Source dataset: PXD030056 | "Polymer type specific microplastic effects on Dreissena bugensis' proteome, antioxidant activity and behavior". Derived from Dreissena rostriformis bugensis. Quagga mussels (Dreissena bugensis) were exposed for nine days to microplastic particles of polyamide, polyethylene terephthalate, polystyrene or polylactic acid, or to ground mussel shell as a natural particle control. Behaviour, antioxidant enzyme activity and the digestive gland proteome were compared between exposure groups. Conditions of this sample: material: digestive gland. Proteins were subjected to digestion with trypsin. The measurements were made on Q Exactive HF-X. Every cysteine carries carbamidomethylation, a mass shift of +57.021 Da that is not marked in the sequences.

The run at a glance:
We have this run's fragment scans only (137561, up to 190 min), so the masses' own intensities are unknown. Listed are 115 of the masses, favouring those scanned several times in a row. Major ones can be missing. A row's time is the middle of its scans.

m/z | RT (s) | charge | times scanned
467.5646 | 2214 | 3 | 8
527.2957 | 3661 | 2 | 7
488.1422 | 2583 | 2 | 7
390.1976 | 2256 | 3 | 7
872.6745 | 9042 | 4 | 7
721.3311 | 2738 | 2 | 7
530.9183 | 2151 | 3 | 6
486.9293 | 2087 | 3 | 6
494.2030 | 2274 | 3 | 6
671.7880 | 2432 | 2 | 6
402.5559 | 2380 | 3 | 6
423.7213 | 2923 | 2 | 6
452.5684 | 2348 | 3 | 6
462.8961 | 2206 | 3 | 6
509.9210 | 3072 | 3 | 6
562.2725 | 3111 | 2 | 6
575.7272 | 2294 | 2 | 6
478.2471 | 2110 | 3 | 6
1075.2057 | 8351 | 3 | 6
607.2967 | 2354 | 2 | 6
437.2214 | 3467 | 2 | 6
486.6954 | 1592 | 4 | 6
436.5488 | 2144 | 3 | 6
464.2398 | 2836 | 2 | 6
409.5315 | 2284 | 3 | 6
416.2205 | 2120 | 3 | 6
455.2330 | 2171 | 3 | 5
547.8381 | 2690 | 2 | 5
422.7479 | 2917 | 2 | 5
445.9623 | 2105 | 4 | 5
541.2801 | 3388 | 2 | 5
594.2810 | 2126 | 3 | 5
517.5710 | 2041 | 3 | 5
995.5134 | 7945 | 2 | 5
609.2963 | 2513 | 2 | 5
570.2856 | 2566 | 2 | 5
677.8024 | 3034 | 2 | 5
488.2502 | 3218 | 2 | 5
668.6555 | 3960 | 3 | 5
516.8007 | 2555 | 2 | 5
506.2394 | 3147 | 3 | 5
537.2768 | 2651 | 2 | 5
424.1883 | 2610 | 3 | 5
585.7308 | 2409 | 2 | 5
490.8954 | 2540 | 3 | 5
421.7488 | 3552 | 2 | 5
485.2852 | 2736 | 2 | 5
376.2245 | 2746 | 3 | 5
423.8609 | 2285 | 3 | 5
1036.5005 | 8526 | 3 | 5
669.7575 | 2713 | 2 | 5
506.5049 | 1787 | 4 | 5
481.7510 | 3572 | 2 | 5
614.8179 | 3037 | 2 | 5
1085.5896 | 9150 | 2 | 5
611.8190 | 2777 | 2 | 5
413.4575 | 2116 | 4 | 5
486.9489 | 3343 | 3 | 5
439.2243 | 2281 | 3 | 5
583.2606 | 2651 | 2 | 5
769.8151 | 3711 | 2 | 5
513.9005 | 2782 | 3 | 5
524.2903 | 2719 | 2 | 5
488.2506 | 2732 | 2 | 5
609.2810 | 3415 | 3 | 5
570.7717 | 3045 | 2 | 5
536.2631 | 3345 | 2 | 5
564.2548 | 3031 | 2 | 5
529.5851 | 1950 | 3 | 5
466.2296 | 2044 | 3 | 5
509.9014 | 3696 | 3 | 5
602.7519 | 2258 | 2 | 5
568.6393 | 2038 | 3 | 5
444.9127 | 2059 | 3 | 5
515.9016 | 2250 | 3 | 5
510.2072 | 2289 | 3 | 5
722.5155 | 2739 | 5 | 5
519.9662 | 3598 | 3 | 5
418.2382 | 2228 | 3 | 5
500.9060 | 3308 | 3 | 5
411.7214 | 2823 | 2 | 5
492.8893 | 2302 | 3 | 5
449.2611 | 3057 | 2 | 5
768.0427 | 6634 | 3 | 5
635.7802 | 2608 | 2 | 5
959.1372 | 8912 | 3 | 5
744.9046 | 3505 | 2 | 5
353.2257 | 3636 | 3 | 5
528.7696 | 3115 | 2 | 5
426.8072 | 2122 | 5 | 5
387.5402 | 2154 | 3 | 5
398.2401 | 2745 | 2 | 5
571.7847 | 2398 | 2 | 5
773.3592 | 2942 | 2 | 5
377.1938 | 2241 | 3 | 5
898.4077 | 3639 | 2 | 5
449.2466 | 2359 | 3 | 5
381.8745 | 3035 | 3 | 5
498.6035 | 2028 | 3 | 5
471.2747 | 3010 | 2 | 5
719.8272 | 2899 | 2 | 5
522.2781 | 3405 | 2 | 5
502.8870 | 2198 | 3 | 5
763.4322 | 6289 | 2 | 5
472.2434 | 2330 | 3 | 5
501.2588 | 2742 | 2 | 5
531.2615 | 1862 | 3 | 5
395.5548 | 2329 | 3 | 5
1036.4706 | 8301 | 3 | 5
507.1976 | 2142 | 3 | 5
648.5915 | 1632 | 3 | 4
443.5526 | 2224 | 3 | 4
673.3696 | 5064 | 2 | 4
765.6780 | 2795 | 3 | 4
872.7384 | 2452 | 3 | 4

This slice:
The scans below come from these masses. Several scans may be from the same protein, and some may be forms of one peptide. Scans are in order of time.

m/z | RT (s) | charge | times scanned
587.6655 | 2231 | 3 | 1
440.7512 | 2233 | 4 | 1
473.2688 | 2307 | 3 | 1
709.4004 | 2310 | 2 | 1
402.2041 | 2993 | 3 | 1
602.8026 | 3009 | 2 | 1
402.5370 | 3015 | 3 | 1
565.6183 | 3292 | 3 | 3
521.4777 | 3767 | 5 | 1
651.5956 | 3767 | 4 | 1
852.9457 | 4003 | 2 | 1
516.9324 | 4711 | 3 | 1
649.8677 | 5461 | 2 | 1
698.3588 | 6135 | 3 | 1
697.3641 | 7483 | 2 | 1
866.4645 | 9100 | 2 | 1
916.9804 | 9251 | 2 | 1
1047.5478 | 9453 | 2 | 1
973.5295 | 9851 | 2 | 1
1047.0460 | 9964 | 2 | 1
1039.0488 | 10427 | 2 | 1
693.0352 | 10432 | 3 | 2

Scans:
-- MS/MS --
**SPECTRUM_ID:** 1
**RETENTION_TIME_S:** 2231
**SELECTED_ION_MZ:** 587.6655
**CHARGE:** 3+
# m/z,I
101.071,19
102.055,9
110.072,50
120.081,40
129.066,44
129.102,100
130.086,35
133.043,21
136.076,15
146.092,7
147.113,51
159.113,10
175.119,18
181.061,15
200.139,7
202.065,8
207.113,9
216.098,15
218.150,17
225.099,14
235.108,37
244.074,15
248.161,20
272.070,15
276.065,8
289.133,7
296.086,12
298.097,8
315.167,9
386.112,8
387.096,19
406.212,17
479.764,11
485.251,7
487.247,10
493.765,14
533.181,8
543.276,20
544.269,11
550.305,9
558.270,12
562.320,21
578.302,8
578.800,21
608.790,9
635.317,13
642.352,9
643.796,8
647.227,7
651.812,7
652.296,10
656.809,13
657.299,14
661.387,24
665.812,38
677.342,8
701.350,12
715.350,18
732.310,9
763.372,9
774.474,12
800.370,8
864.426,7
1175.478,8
Candidates, best first:
* VDKHHQQLLVSGAVTK selected as M+1	high
Ion assignments: y1 at 147.113, y2 at 248.161, y6 at 562.320, y7 at 661.387, y8 at 774.474, b8^2+ at 493.765, b9^2+ at 550.305, y1-18 at 129.102, y1-17 at 130.086, b8-17^2+ at 485.251, internal SGA at 216.098, internal VSGA at 315.167, imm. Q at 101.071, imm. H at 110.072

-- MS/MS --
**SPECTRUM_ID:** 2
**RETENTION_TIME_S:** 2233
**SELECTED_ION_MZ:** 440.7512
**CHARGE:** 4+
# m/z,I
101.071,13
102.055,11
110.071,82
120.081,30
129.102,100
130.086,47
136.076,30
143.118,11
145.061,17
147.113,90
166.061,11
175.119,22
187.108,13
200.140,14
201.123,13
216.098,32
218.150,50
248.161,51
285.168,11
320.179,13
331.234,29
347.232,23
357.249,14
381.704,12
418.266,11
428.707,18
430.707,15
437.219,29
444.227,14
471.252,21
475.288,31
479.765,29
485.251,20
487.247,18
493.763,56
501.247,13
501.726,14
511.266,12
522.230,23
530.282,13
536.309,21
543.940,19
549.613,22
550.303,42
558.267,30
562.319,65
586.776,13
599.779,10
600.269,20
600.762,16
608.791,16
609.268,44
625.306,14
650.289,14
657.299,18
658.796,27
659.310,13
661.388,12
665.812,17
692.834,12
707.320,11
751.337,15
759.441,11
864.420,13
Candidates, best first:
* VDKHHQQLLVSGAVTK	very high
Ion assignments: y1 at 147.113, y2 at 248.161, y3 at 347.232, y4 at 418.266, y5 at 475.288, y6 at 562.319, y7 at 661.388, b7^2+ at 437.219, b8^2+ at 493.763, b9^2+ at 550.303, y1-18 at 129.102, y1-17 at 130.086, y4-17^2+ at 201.123, b7-17^2+ at 428.707, b8-17^2+ at 485.251, a2 at 187.108, internal SGA at 216.098, imm. Q at 101.071, imm. H at 110.071

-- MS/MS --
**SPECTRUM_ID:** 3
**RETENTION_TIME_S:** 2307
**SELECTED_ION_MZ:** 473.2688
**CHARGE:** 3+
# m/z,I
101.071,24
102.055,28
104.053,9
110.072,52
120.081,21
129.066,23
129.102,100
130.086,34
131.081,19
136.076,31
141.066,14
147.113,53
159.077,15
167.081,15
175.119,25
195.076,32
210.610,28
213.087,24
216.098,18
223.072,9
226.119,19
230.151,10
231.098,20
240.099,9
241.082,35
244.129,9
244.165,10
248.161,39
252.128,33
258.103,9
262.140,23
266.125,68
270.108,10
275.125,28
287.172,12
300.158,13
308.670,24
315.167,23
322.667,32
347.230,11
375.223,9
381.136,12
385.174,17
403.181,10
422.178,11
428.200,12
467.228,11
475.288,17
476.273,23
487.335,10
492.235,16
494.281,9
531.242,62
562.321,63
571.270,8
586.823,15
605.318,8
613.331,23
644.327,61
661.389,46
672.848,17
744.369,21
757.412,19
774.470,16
Relative to scan 2, this peptide measures about 342.19 Da lighter. Recurring here: that scan's y1, y2, y3, y5, y6 and y7. Moved by the same mass, divided by the ion's charge: that scan's b7^2+ to 266.125 (b4^2+ here), b8^2+ to 322.667 (b5^2+ here).
Candidates, best first:
* HHQQLLVSGAVTK	very high
Ion assignments: y1 at 147.113, y2 at 248.161, y3 at 347.230, y5 at 475.288, y6 at 562.321, y7 at 661.389, y8 at 774.470, b2 at 275.125, b3 at 403.181, b4 at 531.242, b4^2+ at 266.125, b5 at 644.327, b5^2+ at 322.667, b6 at 757.412, y1-18 at 129.102, y1-17 at 130.086, y2-18 at 230.151, b3-18 at 385.174, internal GA at 129.066, internal SGA at 216.098, internal VSG-18 at 226.119, internal VSG at 244.129, internal VSGA at 315.167, imm. Q at 101.071, imm. H at 110.072

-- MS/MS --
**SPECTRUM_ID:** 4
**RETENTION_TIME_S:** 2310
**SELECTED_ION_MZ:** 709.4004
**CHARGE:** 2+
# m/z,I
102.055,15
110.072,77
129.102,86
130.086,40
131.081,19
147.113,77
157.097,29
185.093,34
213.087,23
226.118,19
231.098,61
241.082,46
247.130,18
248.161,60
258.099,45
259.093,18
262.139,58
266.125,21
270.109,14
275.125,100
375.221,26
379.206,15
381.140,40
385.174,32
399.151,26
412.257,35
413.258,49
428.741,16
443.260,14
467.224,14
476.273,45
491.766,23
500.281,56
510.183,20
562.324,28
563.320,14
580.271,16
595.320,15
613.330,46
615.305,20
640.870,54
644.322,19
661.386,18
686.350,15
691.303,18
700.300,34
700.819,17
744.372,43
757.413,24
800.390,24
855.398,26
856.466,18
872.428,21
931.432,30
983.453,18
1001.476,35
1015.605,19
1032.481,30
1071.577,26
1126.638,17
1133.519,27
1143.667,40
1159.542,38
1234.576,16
The same neutral mass as scan 3, in a different charge state and at about the same time. Shared peaks include scan 3's b2, b5, b6, y1, y2, y6 and y7.
Candidates, best first:
* HHQQLLVSGAVTK	very high
Ion assignments: y1 at 147.113, y2 at 248.161, y6 at 562.324, y7 at 661.386, y10 at 1015.605, y11 at 1143.667, y12^2+ at 640.870, b2 at 275.125, b5 at 644.322, b6 at 757.413, b6^2+ at 379.206, b7 at 856.466, b7^2+ at 428.741, b10 at 1071.577, y1-18 at 129.102, y1-17 at 130.086, y11-17 at 1126.638, b3-18 at 385.174, b9-18^2+ at 491.766, a2 at 247.130, imm. H at 110.072

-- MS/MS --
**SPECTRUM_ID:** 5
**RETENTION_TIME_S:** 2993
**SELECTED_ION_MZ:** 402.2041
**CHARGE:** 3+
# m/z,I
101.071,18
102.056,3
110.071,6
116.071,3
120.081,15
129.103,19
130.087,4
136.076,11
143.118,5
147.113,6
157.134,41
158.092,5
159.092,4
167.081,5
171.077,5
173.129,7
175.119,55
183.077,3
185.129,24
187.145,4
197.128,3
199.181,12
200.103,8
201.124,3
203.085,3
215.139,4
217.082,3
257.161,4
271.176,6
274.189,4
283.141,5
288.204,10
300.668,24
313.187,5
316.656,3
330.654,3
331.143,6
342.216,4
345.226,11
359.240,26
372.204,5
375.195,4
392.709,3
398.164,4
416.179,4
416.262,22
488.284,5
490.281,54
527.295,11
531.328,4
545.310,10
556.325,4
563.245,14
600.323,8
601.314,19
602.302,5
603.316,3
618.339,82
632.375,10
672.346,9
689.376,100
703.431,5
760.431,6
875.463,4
Candidates, best first:
* GDKDFPEAAVR	very high
Ion assignments: y1 at 175.119, y2 at 274.189, y3 at 345.226, y4 at 416.262, y5 at 545.310, b4 at 416.179, b5 at 563.245, b6^2+ at 330.654, y1-17 at 158.092, y2-17 at 257.161, y5-18 at 527.295, b3-18 at 283.141, b4-18 at 398.164, imm. E at 102.056, imm. F at 120.081

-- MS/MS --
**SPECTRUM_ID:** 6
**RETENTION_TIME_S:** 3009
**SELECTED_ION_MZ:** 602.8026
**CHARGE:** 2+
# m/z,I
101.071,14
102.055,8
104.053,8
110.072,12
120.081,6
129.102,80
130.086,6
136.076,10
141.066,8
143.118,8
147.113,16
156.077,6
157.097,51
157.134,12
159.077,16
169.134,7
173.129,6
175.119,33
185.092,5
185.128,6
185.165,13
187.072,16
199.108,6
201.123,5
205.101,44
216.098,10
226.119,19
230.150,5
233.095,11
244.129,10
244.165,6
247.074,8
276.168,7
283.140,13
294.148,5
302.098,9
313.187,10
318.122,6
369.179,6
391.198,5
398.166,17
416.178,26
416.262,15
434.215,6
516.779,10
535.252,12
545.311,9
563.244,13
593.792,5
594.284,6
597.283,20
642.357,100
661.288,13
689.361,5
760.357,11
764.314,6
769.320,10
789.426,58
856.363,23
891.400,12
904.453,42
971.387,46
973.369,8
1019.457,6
The same neutral mass as scan 5, at another charge and at about the same time. Recurring here: that scan's b4, b5, y1 and y4.
Candidates, best first:
* GDKDFPEAAVR	very high
Ion assignments: y1 at 175.119, y4 at 416.262, y6 at 642.357, y7 at 789.426, y8 at 904.453, y9^2+ at 516.779, b4 at 416.178, b5 at 563.244, b3-18 at 283.140, b4-18 at 398.166, a5 at 535.252, parent-18^2+ at 593.792, parent-17^2+ at 594.284, internal PEAA at 369.179, internal KDF at 391.198, imm. E at 102.055, imm. F at 120.081

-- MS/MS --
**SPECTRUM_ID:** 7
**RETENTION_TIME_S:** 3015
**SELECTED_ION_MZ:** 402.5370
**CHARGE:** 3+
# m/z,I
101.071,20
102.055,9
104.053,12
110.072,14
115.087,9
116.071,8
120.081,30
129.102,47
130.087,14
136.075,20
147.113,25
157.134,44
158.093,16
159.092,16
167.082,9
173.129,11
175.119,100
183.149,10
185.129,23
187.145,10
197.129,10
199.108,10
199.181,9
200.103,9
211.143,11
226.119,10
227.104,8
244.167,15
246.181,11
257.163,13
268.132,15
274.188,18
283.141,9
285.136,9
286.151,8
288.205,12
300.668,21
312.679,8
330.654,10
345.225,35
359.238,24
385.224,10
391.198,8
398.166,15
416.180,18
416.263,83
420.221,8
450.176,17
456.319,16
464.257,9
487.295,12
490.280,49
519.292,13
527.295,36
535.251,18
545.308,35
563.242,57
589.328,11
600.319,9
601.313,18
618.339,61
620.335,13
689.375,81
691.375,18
Candidates, best first:
* GDKDFPEAAVR selected as M+1	very high
Ion assignments: y1 at 175.119, y2 at 274.188, y3 at 345.225, y4 at 416.263, y5 at 545.308, b4 at 416.180, b5 at 563.242, b6^2+ at 330.654, y1-17 at 158.093, y2-17 at 257.163, y5-18 at 527.295, y6-18^2+ at 312.679, b3-18 at 283.141, b4-18 at 398.166, a5 at 535.251, internal KDF at 391.198, imm. E at 102.055, imm. F at 120.081

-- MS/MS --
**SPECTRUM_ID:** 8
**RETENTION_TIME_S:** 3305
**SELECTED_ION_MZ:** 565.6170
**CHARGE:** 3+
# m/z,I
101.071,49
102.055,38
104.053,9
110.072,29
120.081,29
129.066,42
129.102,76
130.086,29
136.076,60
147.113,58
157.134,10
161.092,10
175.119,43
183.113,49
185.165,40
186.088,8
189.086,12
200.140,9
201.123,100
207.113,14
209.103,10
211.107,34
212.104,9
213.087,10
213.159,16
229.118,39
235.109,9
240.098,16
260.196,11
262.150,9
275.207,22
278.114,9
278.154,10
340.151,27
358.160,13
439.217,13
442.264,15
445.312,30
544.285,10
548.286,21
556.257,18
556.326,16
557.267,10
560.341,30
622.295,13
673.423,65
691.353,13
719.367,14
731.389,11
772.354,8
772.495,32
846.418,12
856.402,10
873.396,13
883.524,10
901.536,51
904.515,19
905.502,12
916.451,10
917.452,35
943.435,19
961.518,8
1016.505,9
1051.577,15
Candidates, best first:
* GAEGGSGQFSSNKDLLK	high
Ion assignments: y1 at 147.113, y2 at 260.196, y8 at 904.515, y9 at 1051.577, y14^2+ at 719.367, b2 at 129.066, y1-18 at 129.102, y1-17 at 130.086, b3-18 at 240.098, a2 at 101.071, imm. E at 102.055, imm. F at 120.081

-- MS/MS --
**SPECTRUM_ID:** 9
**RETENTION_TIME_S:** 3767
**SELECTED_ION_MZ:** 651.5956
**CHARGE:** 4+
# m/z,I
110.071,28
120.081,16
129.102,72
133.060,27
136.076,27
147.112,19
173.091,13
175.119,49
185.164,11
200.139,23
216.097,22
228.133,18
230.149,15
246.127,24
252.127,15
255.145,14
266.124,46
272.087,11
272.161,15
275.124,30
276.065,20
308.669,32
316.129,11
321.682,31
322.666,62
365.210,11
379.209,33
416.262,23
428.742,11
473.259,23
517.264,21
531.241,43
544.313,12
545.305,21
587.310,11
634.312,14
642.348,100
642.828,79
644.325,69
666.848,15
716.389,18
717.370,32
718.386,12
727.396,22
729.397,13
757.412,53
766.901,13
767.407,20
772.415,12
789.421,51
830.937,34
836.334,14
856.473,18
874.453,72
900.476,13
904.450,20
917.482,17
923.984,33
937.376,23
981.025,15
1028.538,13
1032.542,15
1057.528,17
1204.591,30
Relative to scan 4, this peptide measures about 1185.57 Da heavier. Shared peaks include that scan's b2, b5, b6, b6^2+, b7 and b7^2+.
Candidates, best first:
* HHQQLLVSGAVTKGDKDFPEAAVR	very high
Ion assignments: y1 at 175.119, y4 at 416.262, y5 at 545.305, y6 at 642.348, y6^2+ at 321.682, y7 at 789.421, y8 at 904.450, y9 at 1032.542, y11 at 1204.591, y12^2+ at 666.848, y13^2+ at 717.370, y14^2+ at 766.901, y16^2+ at 830.937, y17^2+ at 874.453, y18^2+ at 923.984, b2 at 275.124, b4 at 531.241, b4^2+ at 266.124, b5 at 644.325, b5^2+ at 322.666, b6 at 757.412, b6^2+ at 379.209, b7 at 856.473, b7^2+ at 428.742, internal SGA at 216.097, internal GAV at 228.133, internal TK at 230.149, internal AVT at 272.161, imm. H at 110.071, imm. F at 120.081, y14^2+ iso1 at 767.407

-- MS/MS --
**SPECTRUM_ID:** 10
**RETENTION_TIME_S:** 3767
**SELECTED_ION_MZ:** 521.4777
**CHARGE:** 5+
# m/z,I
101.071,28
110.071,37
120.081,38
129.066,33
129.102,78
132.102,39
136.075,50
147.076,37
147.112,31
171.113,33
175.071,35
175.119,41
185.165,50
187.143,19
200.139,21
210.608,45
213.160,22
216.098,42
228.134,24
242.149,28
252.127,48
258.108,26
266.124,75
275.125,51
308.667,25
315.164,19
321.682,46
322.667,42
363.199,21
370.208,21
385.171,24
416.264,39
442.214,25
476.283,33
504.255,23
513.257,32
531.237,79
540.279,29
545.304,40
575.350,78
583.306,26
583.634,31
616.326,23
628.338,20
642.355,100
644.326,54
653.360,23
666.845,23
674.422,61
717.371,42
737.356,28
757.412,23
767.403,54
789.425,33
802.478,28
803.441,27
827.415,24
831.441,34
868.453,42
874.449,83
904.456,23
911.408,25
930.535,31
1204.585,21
Same neutral mass as scan 9, in a different charge state and at about the same time. The peaks in common include that scan's y6, y6^2+, y7, y8, y11, y12^2+, y13^2+ and y17^2+.
Candidates, best first:
* HHQQLLVSGAVTKGDKDFPEAAVR	very high
Ion assignments: y1 at 175.119, y4 at 416.264, y5 at 545.304, y6 at 642.355, y6^2+ at 321.682, y7 at 789.425, y8 at 904.456, y11 at 1204.585, y12^2+ at 666.845, y13^2+ at 717.371, y17^2+ at 874.449, y17^3+ at 583.306, y18^3+ at 616.326, b2 at 275.125, b4 at 531.237, b4^2+ at 266.124, b5 at 644.326, b5^2+ at 322.667, b6 at 757.412, b3-18 at 385.171, b6-18^2+ at 370.208, internal GA at 129.066, internal LV-28 at 185.165, internal LV at 213.160, internal SGA at 216.098, internal GAV at 228.134, internal VSGA at 315.164, imm. Q at 101.071, imm. H at 110.071, imm. F at 120.081
Another precursor seems to contribute: LGAQVVITSR (2+), giving b2 at 171.113, b3 at 242.149, y3 at 363.199, y4 at 476.283, y5 at 575.350, y6 at 674.422, y7 at 802.478, y9 at 930.535

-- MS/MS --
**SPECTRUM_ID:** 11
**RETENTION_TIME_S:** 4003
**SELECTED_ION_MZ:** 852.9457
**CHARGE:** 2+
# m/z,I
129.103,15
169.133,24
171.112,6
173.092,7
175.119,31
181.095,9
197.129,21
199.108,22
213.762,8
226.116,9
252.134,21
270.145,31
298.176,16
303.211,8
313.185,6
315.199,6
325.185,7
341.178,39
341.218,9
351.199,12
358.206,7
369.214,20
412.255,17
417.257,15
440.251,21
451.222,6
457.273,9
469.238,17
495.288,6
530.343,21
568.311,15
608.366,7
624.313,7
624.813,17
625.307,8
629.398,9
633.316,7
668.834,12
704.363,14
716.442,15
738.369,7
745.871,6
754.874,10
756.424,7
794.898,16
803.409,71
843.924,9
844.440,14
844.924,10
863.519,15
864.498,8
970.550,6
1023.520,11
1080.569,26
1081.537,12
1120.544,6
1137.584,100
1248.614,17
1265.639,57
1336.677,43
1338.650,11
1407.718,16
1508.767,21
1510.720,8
Candidates, best first:
* VPTAAQGGCFSVLNKR	very high
Ion assignments: y1 at 175.119, y2 at 303.211, y3 at 417.257, y4 at 530.343, y6 at 716.442, y7 at 863.519, y9 at 1080.569, y10 at 1137.584, y11 at 1265.639, y11^2+ at 633.316, y12 at 1336.677, y12^2+ at 668.834, y13 at 1407.718, y13^2+ at 704.363, y14 at 1508.767, y14^2+ at 754.874, y15^2+ at 803.409, b2 at 197.129, b3 at 298.176, b4 at 369.214, b5 at 440.251, b6 at 568.311, y10-17 at 1120.544, y11-17 at 1248.614, y11-18^2+ at 624.313, y11-17^2+ at 624.813, y14-18^2+ at 745.871, y15-17^2+ at 794.898, b4-18 at 351.199, a2 at 169.133, a4 at 341.218, a5 at 412.255, parent-17^2+ at 844.440, internal PT-28 at 171.112, internal TA at 173.092, internal PT-18 at 181.095, internal PT at 199.108, internal PTA-18 at 252.134, internal PTA at 270.145, internal PTAAQ at 469.238

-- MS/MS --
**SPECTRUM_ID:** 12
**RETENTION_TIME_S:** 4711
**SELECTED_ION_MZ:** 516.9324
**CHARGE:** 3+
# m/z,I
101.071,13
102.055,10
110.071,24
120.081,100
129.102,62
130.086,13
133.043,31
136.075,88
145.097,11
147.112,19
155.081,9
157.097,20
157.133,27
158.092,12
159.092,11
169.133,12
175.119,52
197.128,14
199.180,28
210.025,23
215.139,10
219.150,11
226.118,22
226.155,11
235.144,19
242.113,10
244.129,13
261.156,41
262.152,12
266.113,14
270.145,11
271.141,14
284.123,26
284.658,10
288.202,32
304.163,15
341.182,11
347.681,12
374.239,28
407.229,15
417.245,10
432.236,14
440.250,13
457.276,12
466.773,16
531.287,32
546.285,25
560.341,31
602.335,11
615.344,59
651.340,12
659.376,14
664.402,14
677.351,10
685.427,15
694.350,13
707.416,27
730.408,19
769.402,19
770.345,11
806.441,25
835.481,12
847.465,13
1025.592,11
Compared with scan 11, the neutral mass is about 156.10 Da lighter. Shared peaks include scan 11's b2 and b5. Shifted by that mass: that scan's y2 to 147.112 (y1 here), y3 to 261.156 (y2 here), y4 to 374.239 (y3 here), y6 to 560.341 (y5 here).
Candidates, best first:
* VPTAAQGGCFSVLNK	very high
Ion assignments: y1 at 147.112, y2 at 261.156, y3 at 374.239, y5 at 560.341, b2 at 197.128, b5 at 440.250, y1-18 at 129.102, y1-17 at 130.086, y2-17 at 244.129, a2 at 169.133, internal PTA at 270.145, internal AAQ at 271.141, internal PTAA at 341.182, imm. Q at 101.071, imm. F at 120.081, imm. C(cam) at 133.043

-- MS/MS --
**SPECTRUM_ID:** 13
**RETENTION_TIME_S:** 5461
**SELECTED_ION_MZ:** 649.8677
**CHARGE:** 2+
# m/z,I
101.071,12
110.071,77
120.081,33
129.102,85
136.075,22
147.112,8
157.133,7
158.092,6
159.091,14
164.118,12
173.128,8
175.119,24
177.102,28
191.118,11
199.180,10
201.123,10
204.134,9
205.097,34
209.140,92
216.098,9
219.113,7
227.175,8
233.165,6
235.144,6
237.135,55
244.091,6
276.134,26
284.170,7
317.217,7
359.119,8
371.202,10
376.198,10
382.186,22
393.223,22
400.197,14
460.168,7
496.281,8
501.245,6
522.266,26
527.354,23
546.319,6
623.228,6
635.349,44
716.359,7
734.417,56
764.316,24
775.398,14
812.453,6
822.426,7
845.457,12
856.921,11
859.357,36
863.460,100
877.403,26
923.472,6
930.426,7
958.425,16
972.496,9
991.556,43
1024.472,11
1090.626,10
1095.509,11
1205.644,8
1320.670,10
Candidates, best first:
* LSQDTNIPLLGK	low
Ion assignments: y1 at 147.112, y2 at 204.134, y3 at 317.217, y5 at 527.354, b2 at 201.123, y1-18 at 129.102, a2 at 173.128, imm. Q at 101.071

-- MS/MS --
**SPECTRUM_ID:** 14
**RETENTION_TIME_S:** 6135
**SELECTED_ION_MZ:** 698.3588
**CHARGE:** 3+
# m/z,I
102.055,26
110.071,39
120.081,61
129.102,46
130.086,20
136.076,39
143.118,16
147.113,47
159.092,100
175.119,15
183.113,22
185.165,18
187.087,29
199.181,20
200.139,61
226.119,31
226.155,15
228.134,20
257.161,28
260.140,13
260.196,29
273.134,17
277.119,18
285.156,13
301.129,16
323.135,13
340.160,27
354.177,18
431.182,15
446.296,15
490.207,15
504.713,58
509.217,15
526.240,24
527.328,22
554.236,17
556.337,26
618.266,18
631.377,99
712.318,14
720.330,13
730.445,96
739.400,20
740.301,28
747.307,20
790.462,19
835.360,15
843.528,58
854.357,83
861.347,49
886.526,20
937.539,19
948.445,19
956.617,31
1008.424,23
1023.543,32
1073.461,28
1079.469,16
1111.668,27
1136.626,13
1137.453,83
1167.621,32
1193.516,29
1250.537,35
Candidates, best first:
* RGEM(ox)QENFEIIVGQSVLK	very high
Ion assignments: y1 at 147.113, y2 at 260.196, y4 at 446.296, y6 at 631.377, y7 at 730.445, y8 at 843.528, y9 at 956.617, b4 at 490.207, b5 at 618.266, b6 at 747.307, b7 at 861.347, b7^2+ at 431.182, b8 at 1008.424, b8^2+ at 504.713, b9 at 1137.453, b10 at 1250.537, y1-18 at 129.102, y1-17 at 130.086, y5-18 at 556.337, b9-64 at 1073.461, internal FE at 277.119, internal VGQ at 285.156, imm. E at 102.055, imm. F at 120.081

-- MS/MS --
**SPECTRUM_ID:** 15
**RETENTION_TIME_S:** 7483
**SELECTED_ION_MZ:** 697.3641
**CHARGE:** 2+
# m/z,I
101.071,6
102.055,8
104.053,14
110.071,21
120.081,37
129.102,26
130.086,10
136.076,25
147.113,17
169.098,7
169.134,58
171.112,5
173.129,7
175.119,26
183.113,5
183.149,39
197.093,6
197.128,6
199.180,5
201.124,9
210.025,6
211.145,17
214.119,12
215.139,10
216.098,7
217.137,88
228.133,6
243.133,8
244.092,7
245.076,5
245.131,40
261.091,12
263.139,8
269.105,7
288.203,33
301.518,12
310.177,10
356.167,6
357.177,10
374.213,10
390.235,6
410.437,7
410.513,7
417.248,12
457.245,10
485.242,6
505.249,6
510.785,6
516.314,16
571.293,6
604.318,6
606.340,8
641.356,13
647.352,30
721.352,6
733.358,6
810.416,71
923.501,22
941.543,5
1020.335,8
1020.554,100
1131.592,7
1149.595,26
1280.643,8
Candidates, best first:
* LMEPIYMVEIR	very high
Ion assignments: y1 at 175.119, y2 at 288.203, y3 at 417.248, y4 at 516.314, y5 at 647.352, y6 at 810.416, y7 at 923.501, y8 at 1020.554, y8^2+ at 510.785, y9 at 1149.595, y10 at 1280.643, b2 at 245.131, y9-18 at 1131.592, b3-18 at 356.167, a2 at 217.137, internal PI-28 at 183.149, internal PI at 211.145, internal EI-28 at 215.139, internal EI at 243.133, internal ME at 261.091, internal PIYM at 505.249, internal PIYMV at 604.318, internal PIYMVE at 733.358, imm. E at 102.055, imm. M at 104.053, imm. Y at 136.076

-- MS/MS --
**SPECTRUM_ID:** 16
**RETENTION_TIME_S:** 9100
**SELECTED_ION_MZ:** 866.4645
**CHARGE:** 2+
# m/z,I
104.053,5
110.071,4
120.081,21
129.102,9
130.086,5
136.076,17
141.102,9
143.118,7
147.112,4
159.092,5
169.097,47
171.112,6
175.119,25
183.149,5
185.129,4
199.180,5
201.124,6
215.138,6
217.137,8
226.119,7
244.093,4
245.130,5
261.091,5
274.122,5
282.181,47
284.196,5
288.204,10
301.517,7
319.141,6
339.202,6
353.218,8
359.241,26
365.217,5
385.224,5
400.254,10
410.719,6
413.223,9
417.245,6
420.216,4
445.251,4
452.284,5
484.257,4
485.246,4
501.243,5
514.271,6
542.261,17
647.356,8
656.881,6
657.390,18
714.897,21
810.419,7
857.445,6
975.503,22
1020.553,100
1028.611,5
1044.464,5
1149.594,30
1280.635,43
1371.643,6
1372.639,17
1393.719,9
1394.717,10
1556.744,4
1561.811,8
Compared with scan 15, this peptide measures about 338.20 Da heavier. Shared peaks include scan 15's y1, y2, y3, y5, y6, y8, y9 and y10.
Candidates, best first:
* AVPALMEPIYMVEIR	very high
Ion assignments: y1 at 175.119, y2 at 288.204, y3 at 417.245, y5 at 647.356, y6 at 810.419, y8 at 1020.553, y9 at 1149.594, y10 at 1280.635, y11 at 1393.719, y13 at 1561.811, b2 at 171.112, b4 at 339.202, b5 at 452.284, a2 at 143.118, internal PAL at 282.181, internal PALM at 413.223, internal PALME at 542.261, imm. M at 104.053, imm. Y at 136.076, y11 iso1 at 1394.717

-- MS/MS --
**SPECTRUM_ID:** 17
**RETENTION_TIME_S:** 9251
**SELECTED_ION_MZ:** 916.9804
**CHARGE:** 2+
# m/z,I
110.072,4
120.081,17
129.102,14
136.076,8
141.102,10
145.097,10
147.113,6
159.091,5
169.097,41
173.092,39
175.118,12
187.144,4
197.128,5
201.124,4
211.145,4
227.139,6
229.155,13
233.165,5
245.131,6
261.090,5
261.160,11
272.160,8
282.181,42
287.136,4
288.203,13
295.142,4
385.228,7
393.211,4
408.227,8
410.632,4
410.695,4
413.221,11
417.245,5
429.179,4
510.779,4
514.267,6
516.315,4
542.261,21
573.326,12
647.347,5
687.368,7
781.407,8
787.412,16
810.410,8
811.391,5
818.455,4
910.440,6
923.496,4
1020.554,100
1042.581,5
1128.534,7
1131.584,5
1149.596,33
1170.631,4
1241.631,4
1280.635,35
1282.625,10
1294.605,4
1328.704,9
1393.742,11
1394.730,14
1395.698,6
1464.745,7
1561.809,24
Compared with scan 16, this peptide measures about 101.03 Da heavier. Shared peaks include scan 16's y2, y3, y5, y6, y8, y9, y10 and y13.
Candidates, best first:
* TAVPALMEPIYMVEIR	very high
Ion assignments: y1 at 175.118, y2 at 288.203, y3 at 417.245, y4 at 516.315, y5 at 647.347, y6 at 810.410, y7 at 923.496, y8 at 1020.554, y8^2+ at 510.779, y9 at 1149.596, y10 at 1280.635, y12 at 1464.745, y13 at 1561.809, y13^2+ at 781.407, b2 at 173.092, b3 at 272.160, y9-18 at 1131.584, a2 at 145.097, internal PA-28 at 141.102, internal PA at 169.097, internal VP at 197.128, internal PI at 211.145, internal LM at 245.131, internal ME at 261.090, internal PAL at 282.181, internal PALM at 413.221, internal PALME at 542.261, imm. Y at 136.076

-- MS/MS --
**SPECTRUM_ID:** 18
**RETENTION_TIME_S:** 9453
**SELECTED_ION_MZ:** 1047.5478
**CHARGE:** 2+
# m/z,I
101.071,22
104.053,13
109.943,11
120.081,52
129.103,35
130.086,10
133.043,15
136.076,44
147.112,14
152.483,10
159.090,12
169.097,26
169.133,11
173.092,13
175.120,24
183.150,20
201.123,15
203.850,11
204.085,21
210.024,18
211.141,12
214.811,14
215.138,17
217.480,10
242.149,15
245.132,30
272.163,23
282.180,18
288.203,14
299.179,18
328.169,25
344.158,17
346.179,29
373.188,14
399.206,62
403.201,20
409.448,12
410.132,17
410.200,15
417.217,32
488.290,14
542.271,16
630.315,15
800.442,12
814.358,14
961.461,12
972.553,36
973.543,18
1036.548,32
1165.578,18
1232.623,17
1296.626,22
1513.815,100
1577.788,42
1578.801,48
Candidates, best first:
* MLTAVPALMEPIYM(ox)VEIR selected as M+1	high
* MLTAVPALMEP(ox)IYMVEIR selected as M+1	very low
Ion assignments, assuming the first: y1 at 175.120, y2 at 288.203, y8 at 1036.548, y10 at 1296.626, b2 at 245.132, b3 at 346.179, b4 at 417.217, b14 at 1577.788, y8-64 at 972.553, y13-64 at 1513.815, b3-18 at 328.169, b4-18 at 399.206, internal TAV at 272.163, internal PAL at 282.180, imm. M at 104.053, imm. Y at 136.076, b14 iso1 at 1578.801

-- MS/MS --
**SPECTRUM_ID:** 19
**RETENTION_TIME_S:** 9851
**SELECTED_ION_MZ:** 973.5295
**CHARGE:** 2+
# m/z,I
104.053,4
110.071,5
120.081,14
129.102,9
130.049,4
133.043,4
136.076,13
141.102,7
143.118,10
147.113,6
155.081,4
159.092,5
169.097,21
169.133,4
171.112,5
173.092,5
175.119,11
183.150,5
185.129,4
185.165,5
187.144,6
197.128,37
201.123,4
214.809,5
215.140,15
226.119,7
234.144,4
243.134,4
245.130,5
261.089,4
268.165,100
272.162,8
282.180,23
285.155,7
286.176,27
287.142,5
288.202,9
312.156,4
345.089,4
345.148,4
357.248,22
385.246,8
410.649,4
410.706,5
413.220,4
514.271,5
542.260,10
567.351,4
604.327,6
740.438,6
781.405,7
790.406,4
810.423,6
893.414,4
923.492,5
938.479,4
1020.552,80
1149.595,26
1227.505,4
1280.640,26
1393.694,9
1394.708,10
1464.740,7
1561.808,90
Relative to scan 17, the neutral mass is about 113.10 Da heavier. Shared peaks include scan 17's y6, y7, y8, y9, y10, y12, y13 and y13^2+.
Candidates, best first:
* LTAVPALMEPIYMVEIR	very high
Ion assignments: y1 at 175.119, y2 at 288.202, y6 at 810.423, y7 at 923.492, y8 at 1020.552, y9 at 1149.595, y10 at 1280.640, y12 at 1464.740, y13 at 1561.808, y13^2+ at 781.405, b2 at 215.140, b3 at 286.176, b4 at 385.246, b2-18 at 197.128, b3-18 at 268.165, a2 at 187.144, a4 at 357.248, internal PA-28 at 141.102, internal AV-28 at 143.118, internal TA-18 at 155.081, internal PA at 169.097, internal AV at 171.112, internal TA at 173.092, internal AL at 185.129, internal EI at 243.134, internal LM at 245.130, internal ME at 261.089, internal TAV at 272.162, internal PAL at 282.180, internal PALM at 413.220, internal PALME at 542.260, imm. M at 104.053, imm. Y at 136.076

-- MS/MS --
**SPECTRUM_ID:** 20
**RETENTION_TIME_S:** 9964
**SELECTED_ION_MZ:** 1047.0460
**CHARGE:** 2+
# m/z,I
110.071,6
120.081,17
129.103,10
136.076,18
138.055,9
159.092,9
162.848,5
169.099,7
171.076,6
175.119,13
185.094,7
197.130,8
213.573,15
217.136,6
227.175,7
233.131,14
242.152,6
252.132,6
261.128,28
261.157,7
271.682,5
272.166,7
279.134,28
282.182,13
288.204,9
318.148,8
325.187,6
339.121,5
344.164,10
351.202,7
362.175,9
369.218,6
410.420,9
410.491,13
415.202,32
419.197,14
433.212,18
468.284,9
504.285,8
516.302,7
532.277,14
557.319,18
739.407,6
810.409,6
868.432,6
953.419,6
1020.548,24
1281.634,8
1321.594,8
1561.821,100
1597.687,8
Compared with scan 19, the neutral mass is about 147.03 Da heavier. Shared peaks include scan 19's y1, y2, y6, y8 and y13. Moved by the same mass: scan 19's b2 to 362.175 (b3 here), b3 to 433.212 (b4 here), b4 to 532.277 (b5 here).
Candidates, best first:
* M(ox)LTAVPALMEPIYMVEIR	high
Ion assignments: y1 at 175.119, y2 at 288.204, y6 at 810.409, y8 at 1020.548, y13 at 1561.821, b2 at 261.128, b3 at 362.175, b4 at 433.212, b5 at 532.277, b2-64 at 197.130, b3-18 at 344.164, b4-18 at 415.202, b5-64 at 468.284, a2 at 233.131, a5 at 504.285, internal PA at 169.099, internal PAL at 282.182, imm. Y at 136.076

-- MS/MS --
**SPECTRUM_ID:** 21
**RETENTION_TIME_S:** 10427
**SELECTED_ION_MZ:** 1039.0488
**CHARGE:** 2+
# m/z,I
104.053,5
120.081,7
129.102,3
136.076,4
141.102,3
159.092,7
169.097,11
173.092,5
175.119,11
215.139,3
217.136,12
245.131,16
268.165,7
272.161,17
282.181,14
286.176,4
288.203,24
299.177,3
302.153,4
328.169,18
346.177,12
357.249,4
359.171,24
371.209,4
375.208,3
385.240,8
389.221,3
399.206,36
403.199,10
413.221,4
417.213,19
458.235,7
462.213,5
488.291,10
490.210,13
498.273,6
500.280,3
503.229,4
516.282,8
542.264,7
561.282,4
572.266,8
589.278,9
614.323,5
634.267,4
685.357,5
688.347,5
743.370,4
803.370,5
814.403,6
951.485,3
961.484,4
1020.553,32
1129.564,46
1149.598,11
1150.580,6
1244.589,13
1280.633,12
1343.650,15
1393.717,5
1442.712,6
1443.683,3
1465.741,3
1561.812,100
Compared with scan 20, this peptide measures about 15.99 Da lighter. Shared peaks include that scan's y1, y2 and y8. Moved by the same mass: scan 20's b2 to 245.131, b3 to 346.177, b4 to 417.213, b5 to 516.282.
Candidates, best first:
* MLTAVPALMEPIYMVEIR	very high
Ion assignments: y1 at 175.119, y2 at 288.203, y8 at 1020.553, y9 at 1149.598, y10 at 1280.633, y11 at 1393.717, b2 at 245.131, b3 at 346.177, b4 at 417.213, b5 at 516.282, y11-18^2+ at 688.347, b3-18 at 328.169, b4-18 at 399.206, b5-18 at 498.273, a2 at 217.136, a4 at 389.221, a5 at 488.291, internal PA-28 at 141.102, internal PA at 169.097, internal TA at 173.092, internal LT at 215.139, internal AVP at 268.165, internal TAV at 272.161, internal PAL at 282.181, internal LTA at 286.176, internal LTAV at 385.240, internal PALM at 413.221, internal PALME at 542.264, imm. M at 104.053, imm. Y at 136.076

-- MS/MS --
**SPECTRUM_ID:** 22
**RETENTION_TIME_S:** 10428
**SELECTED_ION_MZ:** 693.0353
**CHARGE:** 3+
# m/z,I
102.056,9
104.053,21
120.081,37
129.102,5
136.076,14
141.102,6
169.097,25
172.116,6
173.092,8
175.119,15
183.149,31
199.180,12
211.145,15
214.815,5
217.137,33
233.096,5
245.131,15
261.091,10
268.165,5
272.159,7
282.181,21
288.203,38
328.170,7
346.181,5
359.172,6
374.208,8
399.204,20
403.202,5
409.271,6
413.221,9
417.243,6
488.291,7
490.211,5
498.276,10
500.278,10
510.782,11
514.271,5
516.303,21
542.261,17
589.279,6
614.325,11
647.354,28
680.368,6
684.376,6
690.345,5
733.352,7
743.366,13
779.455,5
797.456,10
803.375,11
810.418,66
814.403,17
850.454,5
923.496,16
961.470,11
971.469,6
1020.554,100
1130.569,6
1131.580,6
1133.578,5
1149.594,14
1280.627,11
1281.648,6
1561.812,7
The same neutral mass as scan 21, in a different charge state and at about the same time. Shared peaks include that scan's b2, b3, y1, y2, y8, y9 and y10.
Candidates, best first:
* MLTAVPALMEPIYMVEIR	very high
Ion assignments: y1 at 175.119, y2 at 288.203, y3 at 417.243, y5 at 647.354, y6 at 810.418, y7 at 923.496, y8 at 1020.554, y8^2+ at 510.782, y9 at 1149.594, y10 at 1280.627, b2 at 245.131, b3 at 346.181, b7 at 684.376, b8 at 797.456, y9-18 at 1131.580, b3-18 at 328.170, b4-18 at 399.204, b5-18 at 498.276, b8-18 at 779.455, a2 at 217.137, internal PA-28 at 141.102, internal PA at 169.097, internal TA at 173.092, internal PI-28 at 183.149, internal PI at 211.145, internal ME-28 at 233.096, internal ME at 261.091, internal AVP at 268.165, internal TAV at 272.159, internal PAL at 282.181, internal PIY at 374.208, internal PALM at 413.221, internal PALME at 542.261, imm. E at 102.056, imm. M at 104.053, imm. Y at 136.076

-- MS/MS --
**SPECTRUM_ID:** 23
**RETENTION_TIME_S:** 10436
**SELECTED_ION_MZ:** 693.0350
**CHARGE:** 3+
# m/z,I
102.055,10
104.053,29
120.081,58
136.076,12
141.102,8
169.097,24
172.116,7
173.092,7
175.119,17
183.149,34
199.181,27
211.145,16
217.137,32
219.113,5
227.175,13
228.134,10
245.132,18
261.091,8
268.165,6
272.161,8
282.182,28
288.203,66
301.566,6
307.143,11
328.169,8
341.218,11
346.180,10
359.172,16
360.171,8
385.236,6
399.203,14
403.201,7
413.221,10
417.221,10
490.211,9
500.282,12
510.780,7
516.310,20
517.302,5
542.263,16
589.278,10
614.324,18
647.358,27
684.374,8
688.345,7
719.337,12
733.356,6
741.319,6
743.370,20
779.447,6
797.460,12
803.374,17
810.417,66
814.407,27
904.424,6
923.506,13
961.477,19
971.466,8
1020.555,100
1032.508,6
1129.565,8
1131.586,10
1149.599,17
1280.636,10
Same neutral mass as scan 21, in a different charge state and at about the same time. Recurring here: scan 21's b2, b3, b4, y1, y2, y8, y9 and y10.
Candidates, best first:
* MLTAVPALMEPIYMVEIR	very high
Ion assignments: y1 at 175.119, y2 at 288.203, y4 at 516.310, y5 at 647.358, y6 at 810.417, y7 at 923.506, y8 at 1020.555, y8^2+ at 510.780, y9 at 1149.599, y10 at 1280.636, b2 at 245.132, b3 at 346.180, b4 at 417.221, b7 at 684.374, b8 at 797.460, y9-18 at 1131.586, b3-18 at 328.169, b4-18 at 399.203, b8-18 at 779.447, a2 at 217.137, internal PA-28 at 141.102, internal PA at 169.097, internal TA at 173.092, internal PI-28 at 183.149, internal PI at 211.145, internal ME at 261.091, internal AVP at 268.165, internal TAV at 272.161, internal PAL at 282.182, internal PALM at 413.221, internal PALME at 542.263, internal PIYMVE at 733.356, imm. E at 102.055, imm. M at 104.053, imm. Y at 136.076

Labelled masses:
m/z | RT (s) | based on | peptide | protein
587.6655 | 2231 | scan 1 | VDKHHQQLLVSGAVTK selected as M+1 | Death-associated protein 1 (A0A9D4I457)
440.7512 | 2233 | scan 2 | VDKHHQQLLVSGAVTK | Death-associated protein 1 (A0A9D4I457)
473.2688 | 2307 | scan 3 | HHQQLLVSGAVTK | Death-associated protein 1 (A0A9D4I457)
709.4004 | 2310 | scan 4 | HHQQLLVSGAVTK | Death-associated protein 1 (A0A9D4I457)
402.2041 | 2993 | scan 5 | GDKDFPEAAVR | Death-associated protein 1 (A0A9D4I457)
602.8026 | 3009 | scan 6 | GDKDFPEAAVR | Death-associated protein 1 (A0A9D4I457)
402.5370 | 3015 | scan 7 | GDKDFPEAAVR selected as M+1 | Death-associated protein 1 (A0A9D4I457)
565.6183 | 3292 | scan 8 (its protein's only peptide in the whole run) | GAEGGSGQFSSNKDLLK | Uncharacterized protein (A0A9D4MMU0) (rests on one peptide)
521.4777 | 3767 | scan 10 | HHQQLLVSGAVTKGDKDFPEAAVR | Death-associated protein 1 (A0A9D4I457)
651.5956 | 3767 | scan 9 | HHQQLLVSGAVTKGDKDFPEAAVR | Death-associated protein 1 (A0A9D4I457)
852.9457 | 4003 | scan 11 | VPTAAQGGCFSVLNKR | Elongation factor EFG domain-containing protein (A0A9D4QL98)
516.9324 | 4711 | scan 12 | VPTAAQGGCFSVLNK | Elongation factor EFG domain-containing protein (A0A9D4QL98)
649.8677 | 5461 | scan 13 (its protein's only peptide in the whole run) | LSQDTNIPLLGK (uncertain) | Cytosolic Fe-S cluster assembly factor NUBP1 (A0A9D4M5G2), if the peptide is right (rests on one peptide)
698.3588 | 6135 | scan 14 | RGEM(ox)QENFEIIVGQSVLK | Elongation factor EFG domain-containing protein (A0A9D4QL98)
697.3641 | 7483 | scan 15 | LMEPIYMVEIR | Elongation factor EFG domain-containing protein (A0A9D4QL98)
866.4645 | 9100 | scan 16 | AVPALMEPIYMVEIR | Elongation factor EFG domain-containing protein (A0A9D4QL98)
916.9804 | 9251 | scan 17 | TAVPALMEPIYMVEIR | Elongation factor EFG domain-containing protein (A0A9D4QL98)
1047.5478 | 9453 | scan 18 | MLTAVPALMEPIYM(ox)VEIR selected as M+1 (site uncertain) | Elongation factor EFG domain-containing protein (A0A9D4QL98)
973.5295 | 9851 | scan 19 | LTAVPALMEPIYMVEIR | Elongation factor EFG domain-containing protein (A0A9D4QL98)
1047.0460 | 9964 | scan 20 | M(ox)LTAVPALMEPIYMVEIR | Elongation factor EFG domain-containing protein (A0A9D4QL98)
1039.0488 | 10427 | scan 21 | MLTAVPALMEPIYMVEIR | Elongation factor EFG domain-containing protein (A0A9D4QL98)
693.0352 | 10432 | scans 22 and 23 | MLTAVPALMEPIYMVEIR | Elongation factor EFG domain-containing protein (A0A9D4QL98)

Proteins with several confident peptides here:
- Scans 1, 2, 3, 4, 5, 6, 7, 9 and 10: 4 peptides of Death-associated protein 1 (DPMN_184029, A0A9D4I457, Dreissena polymorpha). These scans cover residues 54-80 of its 110 residues.
- Scans 11, 12, 14, 15, 16, 17, 18, 19, 20, 21, 22 and 23: 8 peptides of Elongation factor EFG domain-containing protein (DPMN_107684, A0A9D4QL98, Dreissena polymorpha). These scans cover residues 1-52 of its 126 residues.